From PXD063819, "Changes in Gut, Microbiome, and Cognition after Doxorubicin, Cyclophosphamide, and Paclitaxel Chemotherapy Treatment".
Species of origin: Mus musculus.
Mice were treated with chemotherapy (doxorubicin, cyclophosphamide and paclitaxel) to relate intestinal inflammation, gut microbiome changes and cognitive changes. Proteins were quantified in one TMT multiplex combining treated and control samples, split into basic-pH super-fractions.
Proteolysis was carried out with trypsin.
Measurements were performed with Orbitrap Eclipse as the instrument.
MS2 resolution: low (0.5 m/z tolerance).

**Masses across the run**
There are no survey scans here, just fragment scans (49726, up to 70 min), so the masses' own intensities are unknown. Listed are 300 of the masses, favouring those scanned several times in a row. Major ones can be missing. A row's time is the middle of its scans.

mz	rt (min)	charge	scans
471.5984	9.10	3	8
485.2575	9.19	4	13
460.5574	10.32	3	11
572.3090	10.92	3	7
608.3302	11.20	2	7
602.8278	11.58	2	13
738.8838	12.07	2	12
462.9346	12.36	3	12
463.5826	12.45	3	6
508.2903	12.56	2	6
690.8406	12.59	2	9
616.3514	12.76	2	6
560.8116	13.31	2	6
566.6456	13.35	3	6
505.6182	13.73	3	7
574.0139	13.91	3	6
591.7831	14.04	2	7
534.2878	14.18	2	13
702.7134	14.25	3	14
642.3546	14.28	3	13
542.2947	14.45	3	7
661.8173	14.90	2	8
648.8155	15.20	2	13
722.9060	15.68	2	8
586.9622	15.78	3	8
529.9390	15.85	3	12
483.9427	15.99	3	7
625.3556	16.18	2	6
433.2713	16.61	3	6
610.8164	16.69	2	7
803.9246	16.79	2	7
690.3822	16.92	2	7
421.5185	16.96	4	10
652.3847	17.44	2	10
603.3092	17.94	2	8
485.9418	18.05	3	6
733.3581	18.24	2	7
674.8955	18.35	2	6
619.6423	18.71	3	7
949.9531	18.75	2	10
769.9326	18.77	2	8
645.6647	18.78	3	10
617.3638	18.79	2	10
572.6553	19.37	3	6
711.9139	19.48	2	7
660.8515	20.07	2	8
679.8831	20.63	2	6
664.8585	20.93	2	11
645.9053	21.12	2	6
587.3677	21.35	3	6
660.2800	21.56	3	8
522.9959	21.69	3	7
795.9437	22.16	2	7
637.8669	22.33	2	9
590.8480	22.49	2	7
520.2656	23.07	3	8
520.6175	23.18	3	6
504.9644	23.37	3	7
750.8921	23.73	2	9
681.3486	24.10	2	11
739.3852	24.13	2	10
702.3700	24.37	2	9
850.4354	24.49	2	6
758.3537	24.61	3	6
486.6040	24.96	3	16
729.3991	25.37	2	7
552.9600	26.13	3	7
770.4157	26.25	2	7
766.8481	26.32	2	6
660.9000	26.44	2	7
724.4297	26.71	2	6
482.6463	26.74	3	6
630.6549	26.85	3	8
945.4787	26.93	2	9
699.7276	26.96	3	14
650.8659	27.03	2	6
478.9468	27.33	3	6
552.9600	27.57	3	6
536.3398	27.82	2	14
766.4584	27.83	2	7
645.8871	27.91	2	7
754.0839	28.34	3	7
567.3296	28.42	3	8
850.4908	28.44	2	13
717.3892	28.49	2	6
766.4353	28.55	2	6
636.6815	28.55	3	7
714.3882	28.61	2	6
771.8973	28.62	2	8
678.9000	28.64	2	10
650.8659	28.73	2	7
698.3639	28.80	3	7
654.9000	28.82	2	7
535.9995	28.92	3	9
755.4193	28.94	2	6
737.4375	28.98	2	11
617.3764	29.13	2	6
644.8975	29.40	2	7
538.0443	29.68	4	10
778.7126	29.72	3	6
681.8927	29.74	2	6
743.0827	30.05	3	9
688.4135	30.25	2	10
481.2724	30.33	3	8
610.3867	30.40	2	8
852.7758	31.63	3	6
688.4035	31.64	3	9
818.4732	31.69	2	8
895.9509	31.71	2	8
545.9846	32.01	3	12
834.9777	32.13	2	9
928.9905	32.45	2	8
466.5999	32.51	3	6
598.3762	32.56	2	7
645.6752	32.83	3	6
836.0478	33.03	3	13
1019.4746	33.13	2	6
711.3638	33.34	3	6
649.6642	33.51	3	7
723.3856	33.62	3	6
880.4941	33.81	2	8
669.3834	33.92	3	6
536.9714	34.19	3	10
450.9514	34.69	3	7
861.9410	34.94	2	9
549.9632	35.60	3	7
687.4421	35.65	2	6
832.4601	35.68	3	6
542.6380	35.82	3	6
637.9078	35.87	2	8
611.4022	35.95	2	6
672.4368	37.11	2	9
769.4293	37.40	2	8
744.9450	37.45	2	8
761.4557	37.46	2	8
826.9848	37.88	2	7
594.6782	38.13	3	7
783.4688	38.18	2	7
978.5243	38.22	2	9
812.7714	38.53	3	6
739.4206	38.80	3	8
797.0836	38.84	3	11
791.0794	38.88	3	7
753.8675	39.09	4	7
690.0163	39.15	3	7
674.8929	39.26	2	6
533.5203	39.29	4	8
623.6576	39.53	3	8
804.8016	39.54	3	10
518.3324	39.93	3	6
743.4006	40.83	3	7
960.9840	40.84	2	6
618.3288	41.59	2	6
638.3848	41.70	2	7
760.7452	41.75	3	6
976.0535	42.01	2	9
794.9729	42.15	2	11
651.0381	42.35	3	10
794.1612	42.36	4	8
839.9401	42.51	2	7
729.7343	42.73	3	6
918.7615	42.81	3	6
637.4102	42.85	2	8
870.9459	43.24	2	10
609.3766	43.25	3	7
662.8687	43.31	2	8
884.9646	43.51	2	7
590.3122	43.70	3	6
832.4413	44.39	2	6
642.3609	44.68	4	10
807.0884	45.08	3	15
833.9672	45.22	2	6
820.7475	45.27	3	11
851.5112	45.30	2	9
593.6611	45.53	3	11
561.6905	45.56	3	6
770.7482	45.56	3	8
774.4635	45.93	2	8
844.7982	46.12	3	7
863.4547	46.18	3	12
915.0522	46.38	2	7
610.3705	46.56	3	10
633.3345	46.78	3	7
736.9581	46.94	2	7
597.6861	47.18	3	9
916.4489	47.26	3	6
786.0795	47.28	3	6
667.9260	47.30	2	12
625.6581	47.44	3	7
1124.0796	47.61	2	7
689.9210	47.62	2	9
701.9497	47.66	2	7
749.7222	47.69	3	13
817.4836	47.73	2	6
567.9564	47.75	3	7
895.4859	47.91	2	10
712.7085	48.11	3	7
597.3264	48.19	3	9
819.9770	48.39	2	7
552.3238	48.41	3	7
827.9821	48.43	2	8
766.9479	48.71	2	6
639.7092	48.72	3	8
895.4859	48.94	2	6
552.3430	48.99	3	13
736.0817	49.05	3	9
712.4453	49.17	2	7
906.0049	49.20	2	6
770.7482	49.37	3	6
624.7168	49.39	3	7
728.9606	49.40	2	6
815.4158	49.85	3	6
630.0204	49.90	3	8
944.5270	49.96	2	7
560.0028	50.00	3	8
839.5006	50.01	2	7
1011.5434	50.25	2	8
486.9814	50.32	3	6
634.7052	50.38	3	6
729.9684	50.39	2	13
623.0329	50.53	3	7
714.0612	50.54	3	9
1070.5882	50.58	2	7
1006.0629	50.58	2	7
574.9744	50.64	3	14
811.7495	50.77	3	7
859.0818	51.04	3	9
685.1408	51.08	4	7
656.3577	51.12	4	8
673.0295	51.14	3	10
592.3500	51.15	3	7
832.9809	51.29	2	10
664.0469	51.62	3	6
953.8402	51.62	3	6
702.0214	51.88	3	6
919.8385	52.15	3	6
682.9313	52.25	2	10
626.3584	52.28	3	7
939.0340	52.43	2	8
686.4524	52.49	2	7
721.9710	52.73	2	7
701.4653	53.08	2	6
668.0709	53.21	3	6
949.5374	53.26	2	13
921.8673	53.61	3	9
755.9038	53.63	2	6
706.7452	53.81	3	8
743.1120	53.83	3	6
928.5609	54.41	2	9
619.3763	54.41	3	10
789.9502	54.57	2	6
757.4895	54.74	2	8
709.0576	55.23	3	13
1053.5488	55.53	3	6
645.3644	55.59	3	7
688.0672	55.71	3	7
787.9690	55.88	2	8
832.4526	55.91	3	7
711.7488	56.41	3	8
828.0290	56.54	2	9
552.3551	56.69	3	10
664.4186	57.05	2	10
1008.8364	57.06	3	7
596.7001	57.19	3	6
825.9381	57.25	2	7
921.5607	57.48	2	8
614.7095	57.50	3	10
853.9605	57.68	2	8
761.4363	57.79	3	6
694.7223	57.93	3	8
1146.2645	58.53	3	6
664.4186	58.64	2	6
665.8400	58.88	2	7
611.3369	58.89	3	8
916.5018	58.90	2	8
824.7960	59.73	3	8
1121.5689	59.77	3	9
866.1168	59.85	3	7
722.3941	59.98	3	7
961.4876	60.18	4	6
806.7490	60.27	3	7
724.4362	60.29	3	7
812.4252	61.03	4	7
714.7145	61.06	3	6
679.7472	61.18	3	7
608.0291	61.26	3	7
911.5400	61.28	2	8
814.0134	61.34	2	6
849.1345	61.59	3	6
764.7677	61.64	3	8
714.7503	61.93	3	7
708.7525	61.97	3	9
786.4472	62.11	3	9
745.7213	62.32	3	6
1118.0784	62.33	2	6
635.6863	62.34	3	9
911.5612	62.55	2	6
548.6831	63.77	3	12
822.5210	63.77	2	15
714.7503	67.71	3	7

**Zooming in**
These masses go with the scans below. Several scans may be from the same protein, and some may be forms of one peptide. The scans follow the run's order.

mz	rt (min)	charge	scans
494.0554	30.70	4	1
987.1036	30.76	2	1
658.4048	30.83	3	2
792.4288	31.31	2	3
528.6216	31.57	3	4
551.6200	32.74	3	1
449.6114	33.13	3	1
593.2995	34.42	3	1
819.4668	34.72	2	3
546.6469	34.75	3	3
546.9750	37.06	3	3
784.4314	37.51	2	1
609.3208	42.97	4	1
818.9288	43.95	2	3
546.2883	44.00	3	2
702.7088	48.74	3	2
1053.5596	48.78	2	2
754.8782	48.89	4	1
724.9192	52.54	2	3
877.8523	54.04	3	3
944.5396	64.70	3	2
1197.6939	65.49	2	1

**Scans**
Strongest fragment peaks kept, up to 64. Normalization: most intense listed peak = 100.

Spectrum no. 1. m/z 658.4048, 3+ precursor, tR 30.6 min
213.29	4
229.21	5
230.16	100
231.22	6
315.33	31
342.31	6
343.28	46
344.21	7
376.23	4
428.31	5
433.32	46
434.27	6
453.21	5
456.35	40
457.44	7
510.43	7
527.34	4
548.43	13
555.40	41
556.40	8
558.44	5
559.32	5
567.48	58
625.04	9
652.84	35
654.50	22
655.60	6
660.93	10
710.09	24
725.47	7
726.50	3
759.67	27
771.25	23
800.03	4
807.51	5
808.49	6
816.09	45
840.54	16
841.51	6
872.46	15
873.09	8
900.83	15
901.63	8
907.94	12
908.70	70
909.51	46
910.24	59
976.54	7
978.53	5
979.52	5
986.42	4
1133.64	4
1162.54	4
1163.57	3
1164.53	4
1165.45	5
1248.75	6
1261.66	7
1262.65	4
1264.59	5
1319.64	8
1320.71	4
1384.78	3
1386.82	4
Explained peaks: 567.48 is y6++ | 433.32 is y2 | 343.28 is b1 | 816.09 is y11++ | 555.40 is b3 | 456.35 is b2 | 315.33 is a1 | 759.67 is y10++ | 710.09 is y9++ | 771.25 is b10++ | 654.50 is b4 | 840.54 is b6 | 548.43 is y3 | 625.04 is y7++ | 556.40 is b3 isotope | 1319.64 is y8 | 510.43 is y5++ | 725.47 is b5 | 457.44 is b2 isotope | 1248.75 is y7 | 655.60 is b4 isotope | 434.27 is y2 isotope | 841.51 is b6 isotope | 558.44 is y6-H2O++ | 428.31 is a2 | 1320.71 is y8 isotope | 527.34 is a3 | 1133.64 is y6 | 376.23 is y1 | 726.50 is b5 isotope
Sequence: [+229.1629]-ILVVADNNK[+229.1629]DGK[+229.1629]
Confidence: 99%
Alternative assignments: nothing close
Source protein: Plastin-1 (Pls1, Q3V0K9)

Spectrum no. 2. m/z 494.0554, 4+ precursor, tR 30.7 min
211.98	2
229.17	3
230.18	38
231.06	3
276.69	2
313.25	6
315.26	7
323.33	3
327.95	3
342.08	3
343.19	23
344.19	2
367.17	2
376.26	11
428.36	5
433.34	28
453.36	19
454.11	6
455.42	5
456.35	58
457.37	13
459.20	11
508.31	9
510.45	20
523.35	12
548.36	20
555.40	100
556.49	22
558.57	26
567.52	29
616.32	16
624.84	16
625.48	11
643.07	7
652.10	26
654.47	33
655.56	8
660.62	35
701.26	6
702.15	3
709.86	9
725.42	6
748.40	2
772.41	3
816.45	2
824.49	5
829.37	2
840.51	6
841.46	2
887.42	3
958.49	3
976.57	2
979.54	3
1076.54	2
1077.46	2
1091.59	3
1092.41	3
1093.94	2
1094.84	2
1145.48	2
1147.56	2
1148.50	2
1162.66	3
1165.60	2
Same neutral mass as scan 1, in a different charge state and at about the same time. Shared peaks include that scan's b6, y1, y2, y3, y5++, y6++, y7++ and y9++.
Explained peaks: 555.40 is b3 | 456.35 is b2 | 660.62 is y8++ | 654.47 is b4 | 567.52 is y6++ | 433.34 is y2 | 558.57 is y6-H2O++ | 343.19 is b1 | 556.49 is b3 isotope | 548.36 is y3 | 510.45 is y5++ | 453.36 is y4++ | 624.84 is y7++ | 616.32 is y7-NH3++ or y7-H2O++ | 457.37 is b2 isotope | 376.26 is y1 | 709.86 is y9++ | 655.56 is b4 isotope | 315.26 is a1 | 840.51 is b6 | 725.42 is b5 | 428.36 is a2 | 841.46 is b6 isotope
Sequence: [+229.1629]-ILVVADNNK[+229.1629]DGK[+229.1629]
Confidence: 99%
Alternative assignments: nothing close
Source protein: Plastin-1 (Pls1, Q3V0K9)

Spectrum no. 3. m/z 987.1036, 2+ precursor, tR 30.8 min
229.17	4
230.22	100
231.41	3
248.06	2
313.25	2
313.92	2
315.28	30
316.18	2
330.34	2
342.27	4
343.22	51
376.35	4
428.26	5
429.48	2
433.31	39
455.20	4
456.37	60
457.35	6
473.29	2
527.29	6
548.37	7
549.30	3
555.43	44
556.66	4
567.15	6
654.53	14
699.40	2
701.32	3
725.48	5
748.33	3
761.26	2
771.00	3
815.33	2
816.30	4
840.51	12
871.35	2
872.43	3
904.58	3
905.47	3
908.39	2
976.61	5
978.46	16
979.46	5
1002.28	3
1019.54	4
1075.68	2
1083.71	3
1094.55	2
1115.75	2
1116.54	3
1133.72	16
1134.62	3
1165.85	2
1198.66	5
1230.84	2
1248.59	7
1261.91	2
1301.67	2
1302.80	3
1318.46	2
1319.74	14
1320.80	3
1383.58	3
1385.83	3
Same neutral mass as scan 1, at another charge and at about the same time. Shared peaks include scan 1's b4, b5, b6, y1, y2, y3, y6 and y8.
Explained peaks: 456.37 is b2 | 343.22 is b1 | 555.43 is b3 | 433.31 is y2 | 315.28 is a1 | 978.46 is precursor-H2O++ | 1133.72 is y6 | 654.53 is b4 | 1319.74 is y8 | 840.51 is b6 | 548.37 is y3 | 457.35 is b2 isotope | 428.26 is a2 | 725.48 is b5 | 1019.54 is y5 | 376.35 is y1 | 905.47 is y4 | 549.30 is y3 isotope | 1302.80 is y8-NH3 | 1320.80 is y8 isotope | 1134.62 is y6 isotope | 1115.75 is y6-H2O | 1301.67 is y8-H2O
Sequence: [+229.1629]-ILVVADNNK[+229.1629]DGK[+229.1629]
Confidence: 99%
Alternative assignments: nothing close
Source protein: Plastin-1 (Pls1, Q3V0K9)

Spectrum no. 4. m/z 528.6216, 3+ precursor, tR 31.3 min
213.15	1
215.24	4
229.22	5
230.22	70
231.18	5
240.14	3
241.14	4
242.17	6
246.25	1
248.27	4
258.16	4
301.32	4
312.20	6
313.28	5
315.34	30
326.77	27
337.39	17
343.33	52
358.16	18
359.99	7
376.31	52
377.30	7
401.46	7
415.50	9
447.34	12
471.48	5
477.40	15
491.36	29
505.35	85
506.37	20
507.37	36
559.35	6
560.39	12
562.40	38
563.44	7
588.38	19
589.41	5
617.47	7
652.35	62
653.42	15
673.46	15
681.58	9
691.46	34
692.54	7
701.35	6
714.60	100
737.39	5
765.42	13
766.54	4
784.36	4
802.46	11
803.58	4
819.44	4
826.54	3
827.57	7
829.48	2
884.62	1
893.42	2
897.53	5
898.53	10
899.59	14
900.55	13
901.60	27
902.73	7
Explained peaks: 505.35 is b3 | 652.35 is b4 | 376.31 is y1 | 562.40 is y3 | 691.46 is y4 | 491.36 is y2 | 326.77 is b4++ | 506.37 is b3 isotope | 358.16 is b2 or y1-H2O | 673.46 is y4-H2O | 653.42 is b4 isotope | 477.40 is a3 | 765.42 is b5 | 447.34 is b6++ | 802.46 is y5-NH3 | 692.54 is y4 isotope | 377.30 is y1 isotope | 563.44 is y3 isotope | 819.44 is y5 | 766.54 is b5 isotope | 803.58 is y5-NH3 isotope | 301.32 is b1 | 893.42 is b6
Sequence: [+229.1629]-AGFM[+15.9949]LQEADK[+229.1629]
Confidence: 99%
Alternative assignments: nothing close
Source protein: Plastin-1 (Pls1, Q3V0K9)

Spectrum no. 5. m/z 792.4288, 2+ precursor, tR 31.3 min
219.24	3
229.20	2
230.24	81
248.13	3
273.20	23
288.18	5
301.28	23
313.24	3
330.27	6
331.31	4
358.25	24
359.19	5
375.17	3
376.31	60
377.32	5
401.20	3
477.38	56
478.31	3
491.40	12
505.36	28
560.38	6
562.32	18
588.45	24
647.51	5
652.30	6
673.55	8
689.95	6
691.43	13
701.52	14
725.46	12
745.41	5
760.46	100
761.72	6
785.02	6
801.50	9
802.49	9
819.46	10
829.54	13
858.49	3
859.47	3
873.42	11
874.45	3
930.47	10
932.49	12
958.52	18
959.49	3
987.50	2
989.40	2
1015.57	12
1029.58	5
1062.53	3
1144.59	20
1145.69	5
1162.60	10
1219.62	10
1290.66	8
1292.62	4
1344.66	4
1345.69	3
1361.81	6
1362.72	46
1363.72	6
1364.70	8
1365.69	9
The same neutral mass as scan 4, at another charge and at about the same time. Recurring here: that scan's b1, b3, b4, y1, y2, y3, y4 and y5.
Explained peaks: 376.31 is y1 | 477.38 is a3 | 505.36 is b3 | 358.25 is b2 | 301.28 is b1 | 273.20 is a1 | 562.32 is y3 | 691.43 is y4 | 491.40 is y2 | 932.49 is y6 | 819.46 is y5 | 802.49 is y5-NH3 | 801.50 is y5-H2O | 330.27 is a2 | 652.30 is b4 | 377.32 is y1 isotope | 1062.53 is y7-NH3
Sequence: [+229.1629]-AGFM[+15.9949]LQEADK[+229.1629]
Confidence: 99%
Alternative assignments: nothing close
Source protein: Plastin-1 (Pls1, Q3V0K9)

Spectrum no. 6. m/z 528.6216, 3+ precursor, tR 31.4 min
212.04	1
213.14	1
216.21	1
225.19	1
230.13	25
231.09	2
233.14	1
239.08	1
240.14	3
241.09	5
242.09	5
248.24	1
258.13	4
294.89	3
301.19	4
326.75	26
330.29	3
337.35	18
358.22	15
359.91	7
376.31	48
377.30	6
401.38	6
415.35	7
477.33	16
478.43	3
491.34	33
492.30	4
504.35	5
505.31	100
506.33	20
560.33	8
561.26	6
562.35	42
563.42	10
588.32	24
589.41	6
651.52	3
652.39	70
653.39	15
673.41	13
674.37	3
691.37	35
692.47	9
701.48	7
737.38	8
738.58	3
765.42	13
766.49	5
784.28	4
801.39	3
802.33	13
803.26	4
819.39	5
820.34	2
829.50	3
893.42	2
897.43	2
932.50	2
Same precursor as scan 4 and at about the same time. Recurring here: scan 4's b4++, b5, b6, y1, y2, y3, y4 and y5.
Explained peaks: 505.31 is b3 | 652.39 is b4 | 376.31 is y1 | 562.35 is y3 | 691.37 is y4 | 491.34 is y2 | 326.75 is b4++ | 506.33 is b3 isotope | 477.33 is a3 | 653.39 is b4 isotope | 358.22 is b2 | 673.41 is y4-H2O | 765.42 is b5 | 563.42 is y3 isotope | 692.47 is y4 isotope | 377.30 is y1 isotope | 766.49 is b5 isotope | 819.39 is y5 | 492.30 is y2 isotope | 301.19 is b1 | 330.29 is a2 | 893.42 is b6 | 820.34 is y5 isotope | 932.50 is y6
Sequence: [+229.1629]-AGFM[+15.9949]LQEADK[+229.1629]
Confidence: 99%
Alternative assignments: nothing close
Source protein: Plastin-1 (Pls1, Q3V0K9)

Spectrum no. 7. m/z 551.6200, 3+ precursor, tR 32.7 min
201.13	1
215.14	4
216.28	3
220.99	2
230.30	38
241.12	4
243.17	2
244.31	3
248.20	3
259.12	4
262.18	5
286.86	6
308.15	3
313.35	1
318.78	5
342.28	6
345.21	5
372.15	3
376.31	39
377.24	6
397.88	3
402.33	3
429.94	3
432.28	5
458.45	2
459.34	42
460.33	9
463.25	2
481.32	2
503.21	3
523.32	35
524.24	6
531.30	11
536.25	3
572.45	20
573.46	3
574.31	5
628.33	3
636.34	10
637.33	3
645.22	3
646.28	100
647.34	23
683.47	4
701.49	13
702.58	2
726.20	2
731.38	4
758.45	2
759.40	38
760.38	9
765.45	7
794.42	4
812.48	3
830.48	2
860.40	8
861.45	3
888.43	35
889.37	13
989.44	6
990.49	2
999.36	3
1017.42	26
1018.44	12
Explained peaks: 646.28 is b4 | 376.31 is y1 | 759.40 is b5 | 888.43 is b6 | 523.32 is y2 | 1017.42 is b7 | 647.34 is b4 isotope | 889.37 is b6 isotope | 1018.44 is b7 isotope | 531.30 is b3 | 636.34 is y3 | 760.38 is b5 isotope | 765.45 is y4 | 377.24 is y1 isotope | 524.24 is y2 isotope | 345.21 is b1 | 262.18 is y2++ | 628.33 is b4-H2O | 503.21 is a3 | 637.33 is y3 isotope | 402.33 is b2
Sequence: [+229.1629]-DGEDLEELM[+15.9949]K[+229.1629]
Confidence: 99%
Alternative assignments: nothing close
Source protein: Plastin-1 (Pls1, Q3V0K9)

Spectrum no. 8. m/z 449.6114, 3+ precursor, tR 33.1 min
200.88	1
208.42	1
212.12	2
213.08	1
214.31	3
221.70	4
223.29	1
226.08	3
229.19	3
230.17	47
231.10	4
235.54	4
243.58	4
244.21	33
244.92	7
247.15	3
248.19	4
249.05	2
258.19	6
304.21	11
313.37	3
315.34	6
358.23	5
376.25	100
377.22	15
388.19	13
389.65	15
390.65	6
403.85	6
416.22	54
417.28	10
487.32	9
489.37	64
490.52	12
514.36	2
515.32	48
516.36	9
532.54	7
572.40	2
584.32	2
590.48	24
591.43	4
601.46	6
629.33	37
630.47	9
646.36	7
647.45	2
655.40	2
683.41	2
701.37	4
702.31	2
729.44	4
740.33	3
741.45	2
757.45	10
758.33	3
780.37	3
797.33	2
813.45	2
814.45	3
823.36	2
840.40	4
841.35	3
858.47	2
Explained peaks: 376.25 is y1 | 489.37 is y2 | 416.22 is b1 | 515.32 is b2 | 629.33 is b3 | 590.48 is y3 | 377.22 is y1 isotope | 388.19 is a1 | 490.52 is y2 isotope | 757.45 is b4 | 417.28 is b1 isotope | 516.36 is b2 isotope | 487.32 is a2 | 630.47 is b3 isotope | 601.46 is a3 | 358.23 is y1-H2O | 591.43 is y3 isotope | 758.33 is b4 isotope | 572.40 is y3-H2O | 858.47 is b5
Sequence: [+229.1629]-WVNQTLK[+229.1629]
Confidence: 99%
Alternative assignments: nothing close
Source protein: Plastin-1 (Pls1, Q3V0K9)

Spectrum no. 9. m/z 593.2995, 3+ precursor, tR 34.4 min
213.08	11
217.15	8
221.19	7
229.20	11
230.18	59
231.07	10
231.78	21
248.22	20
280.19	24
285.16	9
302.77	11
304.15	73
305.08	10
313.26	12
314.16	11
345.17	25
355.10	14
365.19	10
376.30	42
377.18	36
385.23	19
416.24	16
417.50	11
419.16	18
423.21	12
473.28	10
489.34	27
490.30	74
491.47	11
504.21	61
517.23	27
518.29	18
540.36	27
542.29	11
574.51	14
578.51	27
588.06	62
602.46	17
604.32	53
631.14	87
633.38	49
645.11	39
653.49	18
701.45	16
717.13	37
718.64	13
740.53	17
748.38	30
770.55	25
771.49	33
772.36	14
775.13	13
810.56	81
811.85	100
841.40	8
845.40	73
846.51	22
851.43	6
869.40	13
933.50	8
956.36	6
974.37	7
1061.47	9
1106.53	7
Explained peaks: 490.30 is b2 | 845.40 is y7 | 304.15 is y2 | 588.06 is y10++ | 604.32 is b3 | 633.38 is y5 | 645.11 is y11++ | 748.38 is y6 | 846.51 is y7 isotope | 419.16 is y3 | 701.45 is y12++ | 423.21 is y7++ | 491.47 is b2 isotope | 1061.47 is y9 | 933.50 is b6 | 974.37 is y8 | 956.36 is y8-H2O
Sequence: [+229.1629]-M[+15.9949]INLSEPDTIDER
Confidence: 99%
Alternative assignments: nothing close
Source protein: Plastin-1 (Pls1, Q3V0K9)

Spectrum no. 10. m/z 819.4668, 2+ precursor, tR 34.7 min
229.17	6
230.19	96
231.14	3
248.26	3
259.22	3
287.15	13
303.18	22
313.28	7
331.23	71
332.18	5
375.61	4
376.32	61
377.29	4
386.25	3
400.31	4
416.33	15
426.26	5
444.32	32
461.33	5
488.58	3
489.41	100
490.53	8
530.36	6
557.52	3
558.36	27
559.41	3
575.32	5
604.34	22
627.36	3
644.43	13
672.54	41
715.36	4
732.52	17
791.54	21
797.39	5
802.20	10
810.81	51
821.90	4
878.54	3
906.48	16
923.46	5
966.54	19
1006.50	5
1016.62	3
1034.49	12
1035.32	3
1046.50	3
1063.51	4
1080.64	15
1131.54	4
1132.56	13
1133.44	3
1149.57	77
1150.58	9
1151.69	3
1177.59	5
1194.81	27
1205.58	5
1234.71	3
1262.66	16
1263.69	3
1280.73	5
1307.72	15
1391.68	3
Explained peaks: 489.41 is y2 | 1149.57 is b8 | 331.23 is b1 | 376.32 is y1 | 810.81 is precursor-H2O++ | 672.54 is b4 | 444.32 is b2 | 558.36 is b3 | 1194.81 is y8 | 303.18 is a1 | 604.34 is y3 | 791.54 is a5 | 966.54 is y6 | 732.52 is y4 | 1262.66 is b9 | 906.48 is b6 | 1307.72 is y9 | 1080.64 is y7 | 416.33 is a2 | 1132.56 is b8-NH3 | 644.43 is a4 | 1034.49 is b7 | 1150.58 is b8 isotope | 490.53 is y2 isotope | 530.36 is a3 | 1177.59 is y8-NH3 | 426.26 is b2-H2O | 715.36 is y4-NH3 | 1131.54 is b8-H2O | 1063.51 is y7-NH3 | 377.29 is y1 isotope | 1234.71 is a9 | 878.54 is a6 | 1263.69 is b9 isotope | 1035.32 is b7 isotope | 1016.62 is b7-H2O | 559.41 is b3 isotope | 1133.44 is b8-NH3 isotope
Sequence: [+229.1629]-TINNFSQDIK[+229.1629]
Confidence: 99%
Alternative assignments: nothing close
Source protein: Plastin-1 (Pls1, Q3V0K9)

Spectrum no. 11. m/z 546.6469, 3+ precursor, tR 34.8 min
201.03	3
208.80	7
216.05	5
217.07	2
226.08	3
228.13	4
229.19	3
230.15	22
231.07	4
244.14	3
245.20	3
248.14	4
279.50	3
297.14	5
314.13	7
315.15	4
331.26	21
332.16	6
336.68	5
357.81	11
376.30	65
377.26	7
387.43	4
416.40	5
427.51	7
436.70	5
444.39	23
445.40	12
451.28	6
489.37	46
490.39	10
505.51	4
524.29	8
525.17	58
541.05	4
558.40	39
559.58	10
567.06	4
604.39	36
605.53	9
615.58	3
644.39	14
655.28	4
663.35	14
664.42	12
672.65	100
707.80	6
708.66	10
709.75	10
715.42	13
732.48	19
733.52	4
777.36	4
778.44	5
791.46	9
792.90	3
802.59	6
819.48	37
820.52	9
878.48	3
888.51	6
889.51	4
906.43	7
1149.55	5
Same neutral mass as scan 10, in a different charge state and at about the same time. Recurring here: that scan's b2, b3, b6, b8, y1, y2, y3 and y4.
Explained peaks: 376.30 is y1 | 489.37 is y2 | 558.40 is b3 | 819.48 is y5 or b5 | 604.39 is y3 | 444.39 is b2 | 331.26 is b1 | 732.48 is y4 | 644.39 is a4 | 715.42 is y4-NH3 | 490.39 is y2 isotope | 559.58 is b3 isotope | 791.46 is a5 | 605.53 is y3 isotope | 377.26 is y1 isotope | 906.43 is b6 | 888.51 is b6-H2O | 1149.55 is b8 | 416.40 is a2 | 733.52 is y4 isotope
Sequence: [+229.1629]-TINNFSQDIK[+229.1629]
Confidence: 99%
Alternative assignments: nothing close
Source protein: Plastin-1 (Pls1, Q3V0K9)

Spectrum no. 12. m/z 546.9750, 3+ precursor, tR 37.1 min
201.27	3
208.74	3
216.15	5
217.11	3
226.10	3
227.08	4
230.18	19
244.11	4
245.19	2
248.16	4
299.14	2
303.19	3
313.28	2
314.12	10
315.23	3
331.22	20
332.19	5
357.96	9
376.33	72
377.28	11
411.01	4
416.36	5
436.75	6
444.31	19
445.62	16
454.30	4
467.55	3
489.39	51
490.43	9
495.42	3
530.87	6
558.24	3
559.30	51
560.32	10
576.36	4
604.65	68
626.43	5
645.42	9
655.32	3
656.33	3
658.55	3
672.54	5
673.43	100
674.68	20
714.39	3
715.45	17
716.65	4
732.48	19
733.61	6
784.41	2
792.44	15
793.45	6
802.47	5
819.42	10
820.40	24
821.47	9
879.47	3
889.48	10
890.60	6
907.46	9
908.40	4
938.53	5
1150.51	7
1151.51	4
Against scan 10, the neutral mass is about 0.98 Da heavier. Shared peaks include scan 10's b1, b2, y1, y2 and y4.
Explained peaks: 673.43 is b4 | 376.33 is y1 | 559.30 is b3 | 489.39 is y2 | 820.40 is b5 | 331.22 is b1 | 732.48 is y4 | 444.31 is b2 | 715.45 is y4-NH3 | 792.44 is a5 | 377.28 is y1 isotope | 560.32 is b3 isotope | 819.42 is y5 | 889.48 is b6-H2O | 490.43 is y2 isotope | 821.47 is b5 isotope | 645.42 is a4 | 907.46 is b6 | 1150.51 is b8 | 890.60 is b6-H2O isotope | 733.61 is y4 isotope | 416.36 is a2 | 454.30 is b6++ | 716.65 is y4-NH3 isotope | 1151.51 is b8 isotope | 908.40 is b6 isotope | 714.39 is y4-H2O | 303.19 is a1
Sequence: [+229.1629]-TIN[+0.9840]NFSQDIK[+229.1629]
Confidence: 65%
Alternative assignments: [+229.1629]-TINN[+0.9840]FSQDIK[+229.1629] (35%)
Same sequence; the site is what is uncertain.
Source protein: Plastin-1 (Pls1, Q3V0K9)

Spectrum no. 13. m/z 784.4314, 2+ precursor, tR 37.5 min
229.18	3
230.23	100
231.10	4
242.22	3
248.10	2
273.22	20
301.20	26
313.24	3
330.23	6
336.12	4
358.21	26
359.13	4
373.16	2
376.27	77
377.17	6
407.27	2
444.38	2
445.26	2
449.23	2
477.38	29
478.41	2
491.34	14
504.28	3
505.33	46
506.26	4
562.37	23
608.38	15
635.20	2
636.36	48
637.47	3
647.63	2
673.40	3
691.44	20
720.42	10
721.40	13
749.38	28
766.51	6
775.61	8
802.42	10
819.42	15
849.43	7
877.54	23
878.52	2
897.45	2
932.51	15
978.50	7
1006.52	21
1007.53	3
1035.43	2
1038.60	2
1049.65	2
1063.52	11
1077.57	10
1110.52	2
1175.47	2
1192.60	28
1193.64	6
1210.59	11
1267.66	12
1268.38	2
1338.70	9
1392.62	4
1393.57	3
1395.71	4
Compared with scan 4, this peptide measures about 15.99 Da lighter. Shared peaks include that scan's b1, b3, y1, y2, y3, y4 and y5. Shifted by that mass: scan 4's b4 to 636.36, b5 to 749.38, b6 to 877.54.
Explained peaks: 376.27 is y1 | 636.36 is b4 | 505.33 is b3 | 477.38 is a3 | 749.38 is b5 | 1192.60 is b9 | 358.21 is b2 | 301.20 is b1 | 562.37 is y3 | 877.54 is b6 | 1006.52 is b7 | 273.22 is a1 | 691.44 is y4 | 819.42 is y5 | 932.51 is y6 | 608.38 is a4 | 491.34 is y2 | 721.40 is a5 | 1267.66 is y9 | 1210.59 is y8 | 1063.52 is y7 | 802.42 is y5-NH3 | 1077.57 is b8 | 775.61 is precursor-H2O++ | 849.43 is a6 | 978.50 is a7 | 330.23 is a2 | 377.17 is y1 isotope | 506.26 is b3 isotope | 359.13 is b2 isotope | 673.40 is y4-H2O | 637.47 is b4 isotope | 1007.53 is b7 isotope | 1175.47 is b9-NH3 | 1049.65 is a8 | 878.52 is b6 isotope
Sequence: [+229.1629]-AGFMLQEADK[+229.1629]
Confidence: 99%
Alternative assignments: nothing close
Source protein: Plastin-1 (Pls1, Q3V0K9)

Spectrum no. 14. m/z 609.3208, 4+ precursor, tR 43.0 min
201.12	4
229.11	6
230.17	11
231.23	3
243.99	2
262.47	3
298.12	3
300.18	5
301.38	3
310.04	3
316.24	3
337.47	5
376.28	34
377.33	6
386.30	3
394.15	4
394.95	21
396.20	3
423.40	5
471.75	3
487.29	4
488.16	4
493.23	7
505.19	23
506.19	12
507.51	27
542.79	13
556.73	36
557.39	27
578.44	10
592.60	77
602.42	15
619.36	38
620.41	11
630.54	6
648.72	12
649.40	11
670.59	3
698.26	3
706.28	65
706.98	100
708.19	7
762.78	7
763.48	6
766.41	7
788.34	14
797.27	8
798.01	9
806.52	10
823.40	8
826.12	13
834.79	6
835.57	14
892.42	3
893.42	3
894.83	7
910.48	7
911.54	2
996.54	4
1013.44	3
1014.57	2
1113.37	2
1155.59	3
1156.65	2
Explained peaks: 592.60 is b10++ | 706.28 is b12++ | 619.36 is y3 | 556.73 is b9++ | 376.28 is y1 | 507.51 is b8++ | 505.19 is y2 | 394.95 is b5++ | 788.34 is b5 | 826.12 is b15-H2O++ | 648.72 is b11++ | 620.41 is y3 isotope | 806.52 is b14++ | 823.40 is y5 | 766.41 is y4 | 762.78 is b13++ | 910.48 is y6 | 377.33 is y1 isotope | 487.29 is y2-H2O | 471.75 is b7++ | 893.42 is y6-NH3 | 892.42 is y6-H2O | 1013.44 is b8 | 911.54 is y6 isotope
Sequence: [+229.1629]-GDRDDGPAVAIDLSGFNEK[+229.1629]
Confidence: 99%
Alternative assignments: nothing close
Source protein: Plastin-1 (Pls1, Q3V0K9)

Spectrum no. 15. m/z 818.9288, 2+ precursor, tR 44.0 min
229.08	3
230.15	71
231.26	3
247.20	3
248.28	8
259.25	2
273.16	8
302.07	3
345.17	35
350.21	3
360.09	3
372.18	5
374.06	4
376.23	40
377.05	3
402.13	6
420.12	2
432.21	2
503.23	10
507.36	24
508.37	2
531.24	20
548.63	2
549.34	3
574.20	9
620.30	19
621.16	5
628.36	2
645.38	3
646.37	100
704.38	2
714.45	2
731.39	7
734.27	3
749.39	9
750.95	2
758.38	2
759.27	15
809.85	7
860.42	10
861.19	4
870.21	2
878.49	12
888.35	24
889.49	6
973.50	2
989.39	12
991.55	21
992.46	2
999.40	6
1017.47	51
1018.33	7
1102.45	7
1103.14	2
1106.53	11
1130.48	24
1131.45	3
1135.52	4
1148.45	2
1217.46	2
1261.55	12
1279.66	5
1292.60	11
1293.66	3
Compared with scan 7, this peptide measures about 16.00 Da lighter. The peaks in common include scan 7's b1, b2, b3, b4, b5, b6, b7 and y1. Moved by the same mass: that scan's y2 to 507.36, y3 to 620.30, y4 to 749.39.
Explained peaks: 646.37 is b4 | 1017.47 is b7 | 376.23 is y1 | 345.17 is b1 | 888.35 is b6 | 507.36 is y2 | 1130.48 is b8 | 991.55 is y6 | 531.24 is b3 | 620.30 is y3 | 759.27 is b5 | 989.39 is a7 | 1261.55 is b9 | 878.49 is y5 | 1292.60 is y9 | 1106.53 is y7 | 860.42 is y5-H2O or a6 | 503.23 is a3 | 749.39 is y4 | 1018.33 is b7 isotope | 809.85 is precursor-H2O++ | 402.13 is b2 | 999.40 is b7-H2O | 889.49 is b6 isotope | 621.16 is y3 isotope | 1131.45 is b8 isotope | 377.05 is y1 isotope | 1293.66 is y9 isotope | 628.36 is b4-H2O | 973.50 is y6-H2O | 992.46 is y6 isotope | 508.37 is y2 isotope
Sequence: [+229.1629]-DGEDLEELMK[+229.1629]
Confidence: 99%
Alternative assignments: nothing close
Source protein: Plastin-1 (Pls1, Q3V0K9)

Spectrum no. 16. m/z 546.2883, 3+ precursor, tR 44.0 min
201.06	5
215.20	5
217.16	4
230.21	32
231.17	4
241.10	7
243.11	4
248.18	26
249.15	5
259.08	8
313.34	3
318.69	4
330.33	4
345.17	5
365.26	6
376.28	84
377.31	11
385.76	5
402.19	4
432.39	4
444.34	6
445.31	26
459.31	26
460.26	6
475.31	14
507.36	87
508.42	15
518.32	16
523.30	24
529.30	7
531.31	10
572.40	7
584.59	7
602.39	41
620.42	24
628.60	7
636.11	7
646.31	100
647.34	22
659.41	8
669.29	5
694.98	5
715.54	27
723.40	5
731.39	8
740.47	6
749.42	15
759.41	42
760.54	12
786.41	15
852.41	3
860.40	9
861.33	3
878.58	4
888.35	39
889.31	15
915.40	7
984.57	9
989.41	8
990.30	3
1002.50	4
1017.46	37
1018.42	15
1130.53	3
Same neutral mass as scan 15, in a different charge state and at about the same time. Recurring here: that scan's b6, b7, b8, y1, y2, y3, y4 and y5.
Explained peaks: 646.31 is b4 | 507.36 is y2 | 376.28 is y1 | 759.41 is b5 | 602.39 is y3-H2O | 888.35 is b6 | 1017.46 is b7 | 620.42 is y3 | 647.34 is b4 isotope | 1018.42 is b7 isotope | 508.42 is y2 isotope | 749.42 is y4 | 889.31 is b6 isotope | 760.54 is b5 isotope | 377.31 is y1 isotope | 531.31 is b3 | 860.40 is a6 or y5-H2O | 731.39 is y4-H2O or a5 | 345.17 is b1 | 402.19 is b2 | 878.58 is y5 | 1130.53 is b8
Sequence: [+229.1629]-DGEDLEELMK[+229.1629]
Confidence: 99%
Alternative assignments: nothing close
Source protein: Plastin-1 (Pls1, Q3V0K9)

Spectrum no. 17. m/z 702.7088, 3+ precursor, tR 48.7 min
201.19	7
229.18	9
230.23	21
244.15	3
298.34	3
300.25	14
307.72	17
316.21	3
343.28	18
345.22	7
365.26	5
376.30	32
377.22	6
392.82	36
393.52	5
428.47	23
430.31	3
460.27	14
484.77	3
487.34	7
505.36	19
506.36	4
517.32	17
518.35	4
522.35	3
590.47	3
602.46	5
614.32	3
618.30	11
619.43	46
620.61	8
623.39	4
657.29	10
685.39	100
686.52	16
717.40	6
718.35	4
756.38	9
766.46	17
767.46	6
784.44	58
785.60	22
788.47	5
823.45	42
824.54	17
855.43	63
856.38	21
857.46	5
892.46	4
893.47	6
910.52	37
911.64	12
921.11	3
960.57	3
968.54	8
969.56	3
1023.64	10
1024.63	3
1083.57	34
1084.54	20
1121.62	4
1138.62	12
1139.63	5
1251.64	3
Relative to scan 14, this peptide measures about 328.15 Da lighter. Recurring here: scan 14's y1, y2, y3, y4, y5 and y6. Shifted by that mass, divided by the ion's charge: scan 14's b5 to 460.27 (b2 here), b7++ to 307.72 (b4++ here), b8 to 685.39 (b5 here), b8++ to 343.28 (b5++ here), b9++ to 392.82 (b6++ here).
Explained peaks: 685.39 is b5 | 855.43 is b7 | 784.44 is b6 | 619.43 is y3 | 823.45 is y5 | 910.52 is y6 | 392.82 is b6++ | 1083.57 is b9 | 376.30 is y1 | 428.47 is b7++ | 785.60 is b6 isotope | 856.38 is b7 isotope | 1084.54 is b9 isotope | 505.36 is y2 | 343.28 is b5++ | 307.72 is b4++ | 517.32 is b3 | 824.54 is y5 isotope | 766.46 is y4 | 686.52 is b5 isotope | 460.27 is b2 | 911.64 is y6 isotope | 1138.62 is y8 | 657.29 is a5 | 1023.64 is y7 | 756.38 is a6 | 968.54 is b8 | 620.61 is y3 isotope | 487.34 is y2-H2O | 345.22 is b1 | 893.47 is y6-NH3 | 767.46 is y4 isotope | 377.22 is y1 isotope | 1139.63 is y8 isotope | 602.46 is y3-NH3 | 518.35 is b3 isotope | 1121.62 is y8-NH3 | 506.36 is y2 isotope | 892.46 is y6-H2O | 484.77 is b8++ | 1251.64 is y9 | 614.32 is b4 | 1024.63 is y7 isotope | 969.56 is b8 isotope
Sequence: [+229.1629]-DDGPAVAIDLSGFNEK[+229.1629]
Confidence: 99%
Alternative assignments: nothing close
Source protein: Plastin-1 (Pls1, Q3V0K9)

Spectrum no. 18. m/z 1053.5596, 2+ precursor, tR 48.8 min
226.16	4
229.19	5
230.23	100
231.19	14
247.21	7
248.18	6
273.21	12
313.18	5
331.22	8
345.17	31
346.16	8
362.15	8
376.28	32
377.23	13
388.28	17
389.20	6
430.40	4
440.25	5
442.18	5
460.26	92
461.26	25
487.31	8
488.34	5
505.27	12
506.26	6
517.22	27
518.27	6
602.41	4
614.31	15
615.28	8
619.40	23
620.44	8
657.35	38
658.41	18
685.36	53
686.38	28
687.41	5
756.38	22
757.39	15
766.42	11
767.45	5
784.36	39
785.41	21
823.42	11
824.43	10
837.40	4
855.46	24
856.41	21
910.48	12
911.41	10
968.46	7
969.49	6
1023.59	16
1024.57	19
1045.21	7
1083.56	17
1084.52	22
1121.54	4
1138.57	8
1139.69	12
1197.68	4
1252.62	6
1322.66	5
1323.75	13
Same neutral mass as scan 17, at another charge and at about the same time. Shared peaks include that scan's b9, y1, y2, y3, y5, y6, y7 and y8.
Explained peaks: 460.26 is b2 | 685.36 is b5 | 784.36 is b6 | 657.35 is a5 | 376.28 is y1 | 345.17 is b1 | 686.38 is b5 isotope | 517.22 is b3 | 461.26 is b2 isotope | 855.46 is b7 | 619.40 is y3 | 756.38 is a6 | 785.41 is b6 isotope | 1083.56 is b9 | 1023.59 is y7 | 614.31 is b4 | 910.48 is y6 | 505.27 is y2 | 823.42 is y5 | 766.42 is y4 or b6-H2O | 487.31 is y2-H2O | 620.44 is y3 isotope | 615.28 is b4 isotope | 1138.57 is y8 | 968.46 is b8 | 518.27 is b3 isotope | 442.18 is b2-H2O | 1121.54 is y8-NH3 | 602.41 is y3-NH3 | 837.40 is b7-H2O
Sequence: [+229.1629]-DDGPAVAIDLSGFNEK[+229.1629]
Confidence: 99%
Alternative assignments: nothing close
Source protein: Plastin-1 (Pls1, Q3V0K9)

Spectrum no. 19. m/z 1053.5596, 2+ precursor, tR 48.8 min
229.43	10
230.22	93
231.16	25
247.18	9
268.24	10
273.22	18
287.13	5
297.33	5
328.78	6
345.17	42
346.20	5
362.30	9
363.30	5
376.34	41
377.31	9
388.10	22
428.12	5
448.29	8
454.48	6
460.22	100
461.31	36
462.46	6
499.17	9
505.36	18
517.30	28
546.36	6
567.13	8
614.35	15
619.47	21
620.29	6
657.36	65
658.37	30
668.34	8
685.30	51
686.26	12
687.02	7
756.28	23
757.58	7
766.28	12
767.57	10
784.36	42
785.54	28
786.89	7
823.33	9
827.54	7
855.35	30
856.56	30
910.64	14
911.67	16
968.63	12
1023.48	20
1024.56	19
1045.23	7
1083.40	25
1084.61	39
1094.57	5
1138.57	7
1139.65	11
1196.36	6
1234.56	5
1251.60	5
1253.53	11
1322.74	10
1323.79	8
Same precursor as scan 18 and at about the same time. Shared peaks include that scan's b9, y1, y2, y3, y5, y6, y7 and y8.
Explained peaks: 460.22 is b2 | 657.36 is a5 | 685.30 is b5 | 784.36 is b6 | 345.17 is b1 | 376.34 is y1 | 461.31 is b2 isotope | 855.35 is b7 | 517.30 is b3 | 1083.40 is b9 | 756.28 is a6 | 619.47 is y3 | 1023.48 is y7 | 505.36 is y2 | 614.35 is b4 | 910.64 is y6 | 686.26 is b5 isotope | 968.63 is b8 | 766.28 is y4 or b6-H2O | 1322.74 is y10 | 823.33 is y5 | 499.17 is b3-H2O | 377.31 is y1 isotope | 1323.79 is y10 isotope | 668.34 is b5-NH3 | 1138.57 is y8 | 827.54 is a7 | 620.29 is y3 isotope | 1234.56 is y9-NH3 | 1251.60 is y9
Sequence: [+229.1629]-DDGPAVAIDLSGFNEK[+229.1629]
Confidence: 99%
Alternative assignments: nothing close
Source protein: Plastin-1 (Pls1, Q3V0K9)

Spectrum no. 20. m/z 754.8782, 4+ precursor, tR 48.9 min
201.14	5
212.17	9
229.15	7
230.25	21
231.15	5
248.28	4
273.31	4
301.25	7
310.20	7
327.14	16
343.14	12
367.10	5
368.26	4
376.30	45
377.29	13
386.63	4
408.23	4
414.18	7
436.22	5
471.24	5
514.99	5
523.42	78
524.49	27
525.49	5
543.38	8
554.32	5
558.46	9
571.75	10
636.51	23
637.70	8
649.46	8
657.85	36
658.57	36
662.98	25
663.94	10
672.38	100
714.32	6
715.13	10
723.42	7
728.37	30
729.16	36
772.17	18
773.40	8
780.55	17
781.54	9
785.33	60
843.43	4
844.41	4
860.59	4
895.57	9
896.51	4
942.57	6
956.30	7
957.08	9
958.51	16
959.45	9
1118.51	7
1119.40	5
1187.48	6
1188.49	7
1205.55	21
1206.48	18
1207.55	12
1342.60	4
Explained peaks: 523.42 is y2 | 785.33 is b12++ | 376.30 is y1 | 728.37 is b11++ | 524.49 is y2 isotope | 636.51 is y3 | 1205.55 is b9 | 1206.48 is b9 isotope | 780.55 is y5 | 958.51 is b7 | 377.29 is y1 isotope | 959.45 is b7 isotope | 895.57 is y6 | 637.70 is y3 isotope | 543.38 is b3 | 1188.49 is b9-NH3 | 956.30 is b15++ | 301.25 is b1 | 1118.51 is b8 | 723.42 is y4 | 1187.48 is b9-H2O | 1119.40 is b8 isotope | 1342.60 is b10 | 273.31 is a1 | 843.43 is b6 | 896.51 is y6 isotope
Sequence: [+229.1629]-ALENDADC[+57.0215]SHLLPMNPNDGSLFK[+229.1629]
Confidence: 99%
Alternative assignments: nothing close
Source protein: Plastin-1 (Pls1, Q3V0K9)

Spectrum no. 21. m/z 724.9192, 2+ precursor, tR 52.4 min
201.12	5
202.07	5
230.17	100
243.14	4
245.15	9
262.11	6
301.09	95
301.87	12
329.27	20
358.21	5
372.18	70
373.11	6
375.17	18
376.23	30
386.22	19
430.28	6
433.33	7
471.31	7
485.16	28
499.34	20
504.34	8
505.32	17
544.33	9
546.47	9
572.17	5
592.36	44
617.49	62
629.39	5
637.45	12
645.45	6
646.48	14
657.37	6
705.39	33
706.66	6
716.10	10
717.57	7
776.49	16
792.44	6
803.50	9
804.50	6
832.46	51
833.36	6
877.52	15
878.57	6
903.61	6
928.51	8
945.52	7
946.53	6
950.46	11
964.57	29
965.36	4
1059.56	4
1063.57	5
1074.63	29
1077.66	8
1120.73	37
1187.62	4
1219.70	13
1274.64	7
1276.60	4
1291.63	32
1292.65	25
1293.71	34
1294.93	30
Explained peaks: 617.49 is y5 | 832.46 is b6 | 1120.73 is y10 | 1074.63 is b8 | 499.34 is b3 | 329.27 is b1 | 386.22 is b2 | 375.17 is y3 | 646.48 is b4 | 950.46 is y8 | 716.10 is precursor-H2O++ | 803.50 is y7 | 245.15 is y2-NH3 | 504.34 is y4 | 1274.64 is b10 | 717.57 is b5 | 945.52 is b7 | 471.31 is a3 | 833.36 is b6 isotope | 262.11 is y2 | 1063.57 is y9 | 629.39 is b4-NH3 | 1187.62 is b9
Sequence: [+229.1629]-VGLFADIEISR
Confidence: 99%
Alternative assignments: nothing close
Source protein: Plastin-1 (Pls1, Q3V0K9)

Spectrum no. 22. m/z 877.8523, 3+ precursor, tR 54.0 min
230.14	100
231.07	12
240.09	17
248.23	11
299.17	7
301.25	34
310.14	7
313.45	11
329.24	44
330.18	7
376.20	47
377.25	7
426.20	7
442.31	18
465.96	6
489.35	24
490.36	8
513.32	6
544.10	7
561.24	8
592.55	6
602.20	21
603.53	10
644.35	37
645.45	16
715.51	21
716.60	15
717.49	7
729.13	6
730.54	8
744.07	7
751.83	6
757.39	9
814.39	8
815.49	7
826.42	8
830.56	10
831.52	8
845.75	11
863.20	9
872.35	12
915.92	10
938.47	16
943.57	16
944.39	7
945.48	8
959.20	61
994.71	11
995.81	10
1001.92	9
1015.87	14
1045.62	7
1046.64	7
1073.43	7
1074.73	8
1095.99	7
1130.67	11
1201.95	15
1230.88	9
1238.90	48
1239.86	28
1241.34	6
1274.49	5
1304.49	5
Explained peaks: 959.20 is b14++ | 376.20 is y1 | 329.24 is b1 | 644.35 is b4 | 301.25 is a1 | 489.35 is y2 | 715.51 is y4 | 442.31 is b2 | 943.57 is b7 | 645.45 is b4 isotope | 938.47 is y13++ | 1015.87 is b15++ | 994.71 is y14++ | 830.56 is y5 | 757.39 is b5 | 945.48 is y6 | 814.39 is b6 | 490.36 is y2 isotope | 377.25 is y1 isotope | 944.39 is b7 isotope | 744.07 is b10++ | 751.83 is y9++
Sequence: [+229.1629]-VLSDLGEGEK[+229.1629]VTDDIIIK[+229.1629]
Confidence: 99%
Alternative assignments: nothing close
Source protein: Plastin-1 (Pls1, Q3V0K9)

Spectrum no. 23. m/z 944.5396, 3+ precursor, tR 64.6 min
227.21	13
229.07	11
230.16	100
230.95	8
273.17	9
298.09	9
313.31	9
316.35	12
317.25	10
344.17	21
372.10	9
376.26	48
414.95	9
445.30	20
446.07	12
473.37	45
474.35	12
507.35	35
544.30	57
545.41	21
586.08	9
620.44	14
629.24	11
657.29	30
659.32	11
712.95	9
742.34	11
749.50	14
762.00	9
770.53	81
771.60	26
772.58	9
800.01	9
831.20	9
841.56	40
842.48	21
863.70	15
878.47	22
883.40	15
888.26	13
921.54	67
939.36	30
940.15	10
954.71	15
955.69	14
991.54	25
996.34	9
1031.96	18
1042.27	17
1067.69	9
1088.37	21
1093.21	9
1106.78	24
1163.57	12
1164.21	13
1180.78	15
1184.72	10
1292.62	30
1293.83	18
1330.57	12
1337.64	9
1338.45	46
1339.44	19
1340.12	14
Compared with scan 16, the neutral mass is about 1194.75 Da heavier. Recurring here: scan 16's y1, y2, y3, y4 and y5.
Explained peaks: 770.53 is b10++ or b5 | 544.30 is b3 | 376.26 is y1 | 473.37 is b2 | 841.56 is b6 | 507.35 is y2 | 657.29 is b4 | 939.36 is y12++ | 1292.62 is y9 | 991.54 is y6 | 1106.78 is b16++ | 878.47 is y5 | 344.17 is b1 | 842.48 is b6 isotope | 545.41 is b3 isotope | 1088.37 is y15++ | 445.30 is a2 | 1042.27 is b15++ | 863.70 is b12++ | 954.71 is b7 | 749.50 is y4 | 620.44 is y3 | 474.35 is b2 isotope | 1067.69 is b8 | 996.34 is y13++ | 712.95 is b9++
Sequence: [+229.1629]-NEALIALLK[+229.1629]DGEDLEELMK[+229.1629]
Confidence: 99%
Alternative assignments: nothing close
Source protein: Plastin-1 (Pls1, Q3V0K9)

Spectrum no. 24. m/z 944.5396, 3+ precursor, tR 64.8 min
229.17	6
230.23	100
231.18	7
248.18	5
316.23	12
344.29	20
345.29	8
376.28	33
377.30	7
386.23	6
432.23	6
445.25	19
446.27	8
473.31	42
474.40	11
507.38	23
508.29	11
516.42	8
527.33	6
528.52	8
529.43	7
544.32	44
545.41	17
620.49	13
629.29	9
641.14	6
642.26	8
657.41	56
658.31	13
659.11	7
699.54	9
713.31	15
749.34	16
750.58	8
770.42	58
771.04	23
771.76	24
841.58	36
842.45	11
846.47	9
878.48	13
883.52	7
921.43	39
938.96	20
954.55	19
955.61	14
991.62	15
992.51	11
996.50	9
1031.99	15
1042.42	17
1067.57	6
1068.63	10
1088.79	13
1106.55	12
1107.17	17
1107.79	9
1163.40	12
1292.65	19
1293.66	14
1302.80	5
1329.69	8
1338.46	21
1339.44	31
The same precursor as scan 23 and at about the same time. The peaks in common include scan 23's y1, y2, y3, y4, y5, y6, y9 and y13++.
Explained peaks: 770.42 is b5 or b10++ | 657.41 is b4 | 544.32 is b3 | 473.31 is b2 | 921.43 is b13++ | 841.58 is b6 | 376.28 is y1 | 507.38 is y2 | 344.29 is b1 | 1292.65 is y9 | 954.55 is b7 | 445.25 is a2 | 545.41 is b3 isotope | 1042.42 is b15++ | 749.34 is y4 | 1031.99 is y14++ | 991.62 is y6 | 713.31 is b9++ | 955.61 is b7 isotope | 1293.66 is y9 isotope | 658.31 is b4 isotope | 620.49 is y3 | 878.48 is y5 | 316.23 is a1 | 1106.55 is y7 or b16++ | 1163.40 is b17++ | 992.51 is y6 isotope | 842.45 is b6 isotope | 474.40 is b2 isotope | 996.50 is y13++ | 516.42 is a3 | 377.30 is y1 isotope | 1067.57 is b8 | 527.33 is b3-NH3
Sequence: [+229.1629]-NEALIALLK[+229.1629]DGEDLEELMK[+229.1629]
Confidence: 99%
Alternative assignments: nothing close
Source protein: Plastin-1 (Pls1, Q3V0K9)

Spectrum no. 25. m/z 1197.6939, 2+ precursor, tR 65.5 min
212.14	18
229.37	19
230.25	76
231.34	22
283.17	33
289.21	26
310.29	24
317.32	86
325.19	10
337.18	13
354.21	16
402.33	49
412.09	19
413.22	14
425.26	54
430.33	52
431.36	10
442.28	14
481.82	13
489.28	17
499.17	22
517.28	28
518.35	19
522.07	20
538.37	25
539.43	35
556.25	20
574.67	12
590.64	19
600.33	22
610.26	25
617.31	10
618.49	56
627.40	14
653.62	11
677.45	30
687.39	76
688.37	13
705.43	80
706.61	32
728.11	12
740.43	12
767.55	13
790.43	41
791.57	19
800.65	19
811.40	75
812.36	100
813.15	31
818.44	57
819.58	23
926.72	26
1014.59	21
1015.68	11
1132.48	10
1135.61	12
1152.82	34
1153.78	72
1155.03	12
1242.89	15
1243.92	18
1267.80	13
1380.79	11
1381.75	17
Explained peaks: 317.32 is b1 | 705.43 is b5 | 687.39 is b5-H2O | 811.40 is y8 | 818.44 is b6 | 618.49 is b4 | 430.33 is b2 | 402.33 is a2 | 790.43 is a6 | 1152.82 is y11 | 706.61 is b5 isotope | 677.45 is a5 | 517.28 is b3 | 289.21 is a1 | 926.72 is y9 | 538.37 is y5-H2O | 819.58 is b6 isotope | 600.33 is b4-H2O | 1014.59 is b8 | 556.25 is y5 | 800.65 is b6-H2O | 489.28 is a3 | 1242.89 is b10 | 627.40 is y6 | 442.28 is y4-NH3 | 1267.80 is y12 | 688.37 is b5-H2O isotope | 740.43 is y7 | 1135.61 is y11-NH3 | 1380.79 is y13 | 1015.68 is b8 isotope | 431.36 is b2 isotope
Sequence: [+229.1629]-SISTSLPVLDLIDAIAPNAVR
Confidence: 99%
Alternative assignments: nothing close
Source protein: Plastin-1 (Pls1, Q3V0K9)

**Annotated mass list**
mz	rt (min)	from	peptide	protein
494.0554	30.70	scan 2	[+229.1629]-ILVVADNNK[+229.1629]DGK[+229.1629]	Pls1
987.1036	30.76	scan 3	[+229.1629]-ILVVADNNK[+229.1629]DGK[+229.1629]	Pls1
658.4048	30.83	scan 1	[+229.1629]-ILVVADNNK[+229.1629]DGK[+229.1629]	Pls1
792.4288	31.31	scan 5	[+229.1629]-AGFM[+15.9949]LQEADK[+229.1629]	Pls1
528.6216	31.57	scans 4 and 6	[+229.1629]-AGFM[+15.9949]LQEADK[+229.1629]	Pls1
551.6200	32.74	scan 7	[+229.1629]-DGEDLEELM[+15.9949]K[+229.1629]	Pls1
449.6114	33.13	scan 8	[+229.1629]-WVNQTLK[+229.1629]	Pls1
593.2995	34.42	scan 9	[+229.1629]-M[+15.9949]INLSEPDTIDER	Pls1
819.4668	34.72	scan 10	[+229.1629]-TINNFSQDIK[+229.1629]	Pls1
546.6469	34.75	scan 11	[+229.1629]-TINNFSQDIK[+229.1629]	Pls1
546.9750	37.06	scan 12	[+229.1629]-TIN[+0.9840]NFSQDIK[+229.1629] (site uncertain)	Pls1
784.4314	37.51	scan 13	[+229.1629]-AGFMLQEADK[+229.1629]	Pls1
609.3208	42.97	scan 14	[+229.1629]-GDRDDGPAVAIDLSGFNEK[+229.1629]	Pls1
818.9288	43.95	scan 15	[+229.1629]-DGEDLEELMK[+229.1629]	Pls1
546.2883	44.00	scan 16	[+229.1629]-DGEDLEELMK[+229.1629]	Pls1
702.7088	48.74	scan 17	[+229.1629]-DDGPAVAIDLSGFNEK[+229.1629]	Pls1
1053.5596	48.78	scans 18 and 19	[+229.1629]-DDGPAVAIDLSGFNEK[+229.1629]	Pls1
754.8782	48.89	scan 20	[+229.1629]-ALENDADC[+57.0215]SHLLPMNPNDGSLFK[+229.1629]	Pls1
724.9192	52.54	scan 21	[+229.1629]-VGLFADIEISR	Pls1
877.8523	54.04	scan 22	[+229.1629]-VLSDLGEGEK[+229.1629]VTDDIIIK[+229.1629]	Pls1
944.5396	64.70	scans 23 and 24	[+229.1629]-NEALIALLK[+229.1629]DGEDLEELMK[+229.1629]	Pls1
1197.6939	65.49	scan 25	[+229.1629]-SISTSLPVLDLIDAIAPNAVR	Pls1

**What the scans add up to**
- Scans 1, 2, 3, 4, 5, 6, 7, 8, 9, 10, 11, 12, 13, 14, 15, 16, 17, 18, 19, 20, 21, 22, 23, 24 and 25: 13 peptides of Plastin-1 (Pls1, Q3V0K9). These scans cover residues 59-70, 135-157, 168-180, 236-265, 287-296, 312-330, 336-345, 508-532 and 547-567 of its 630 residues.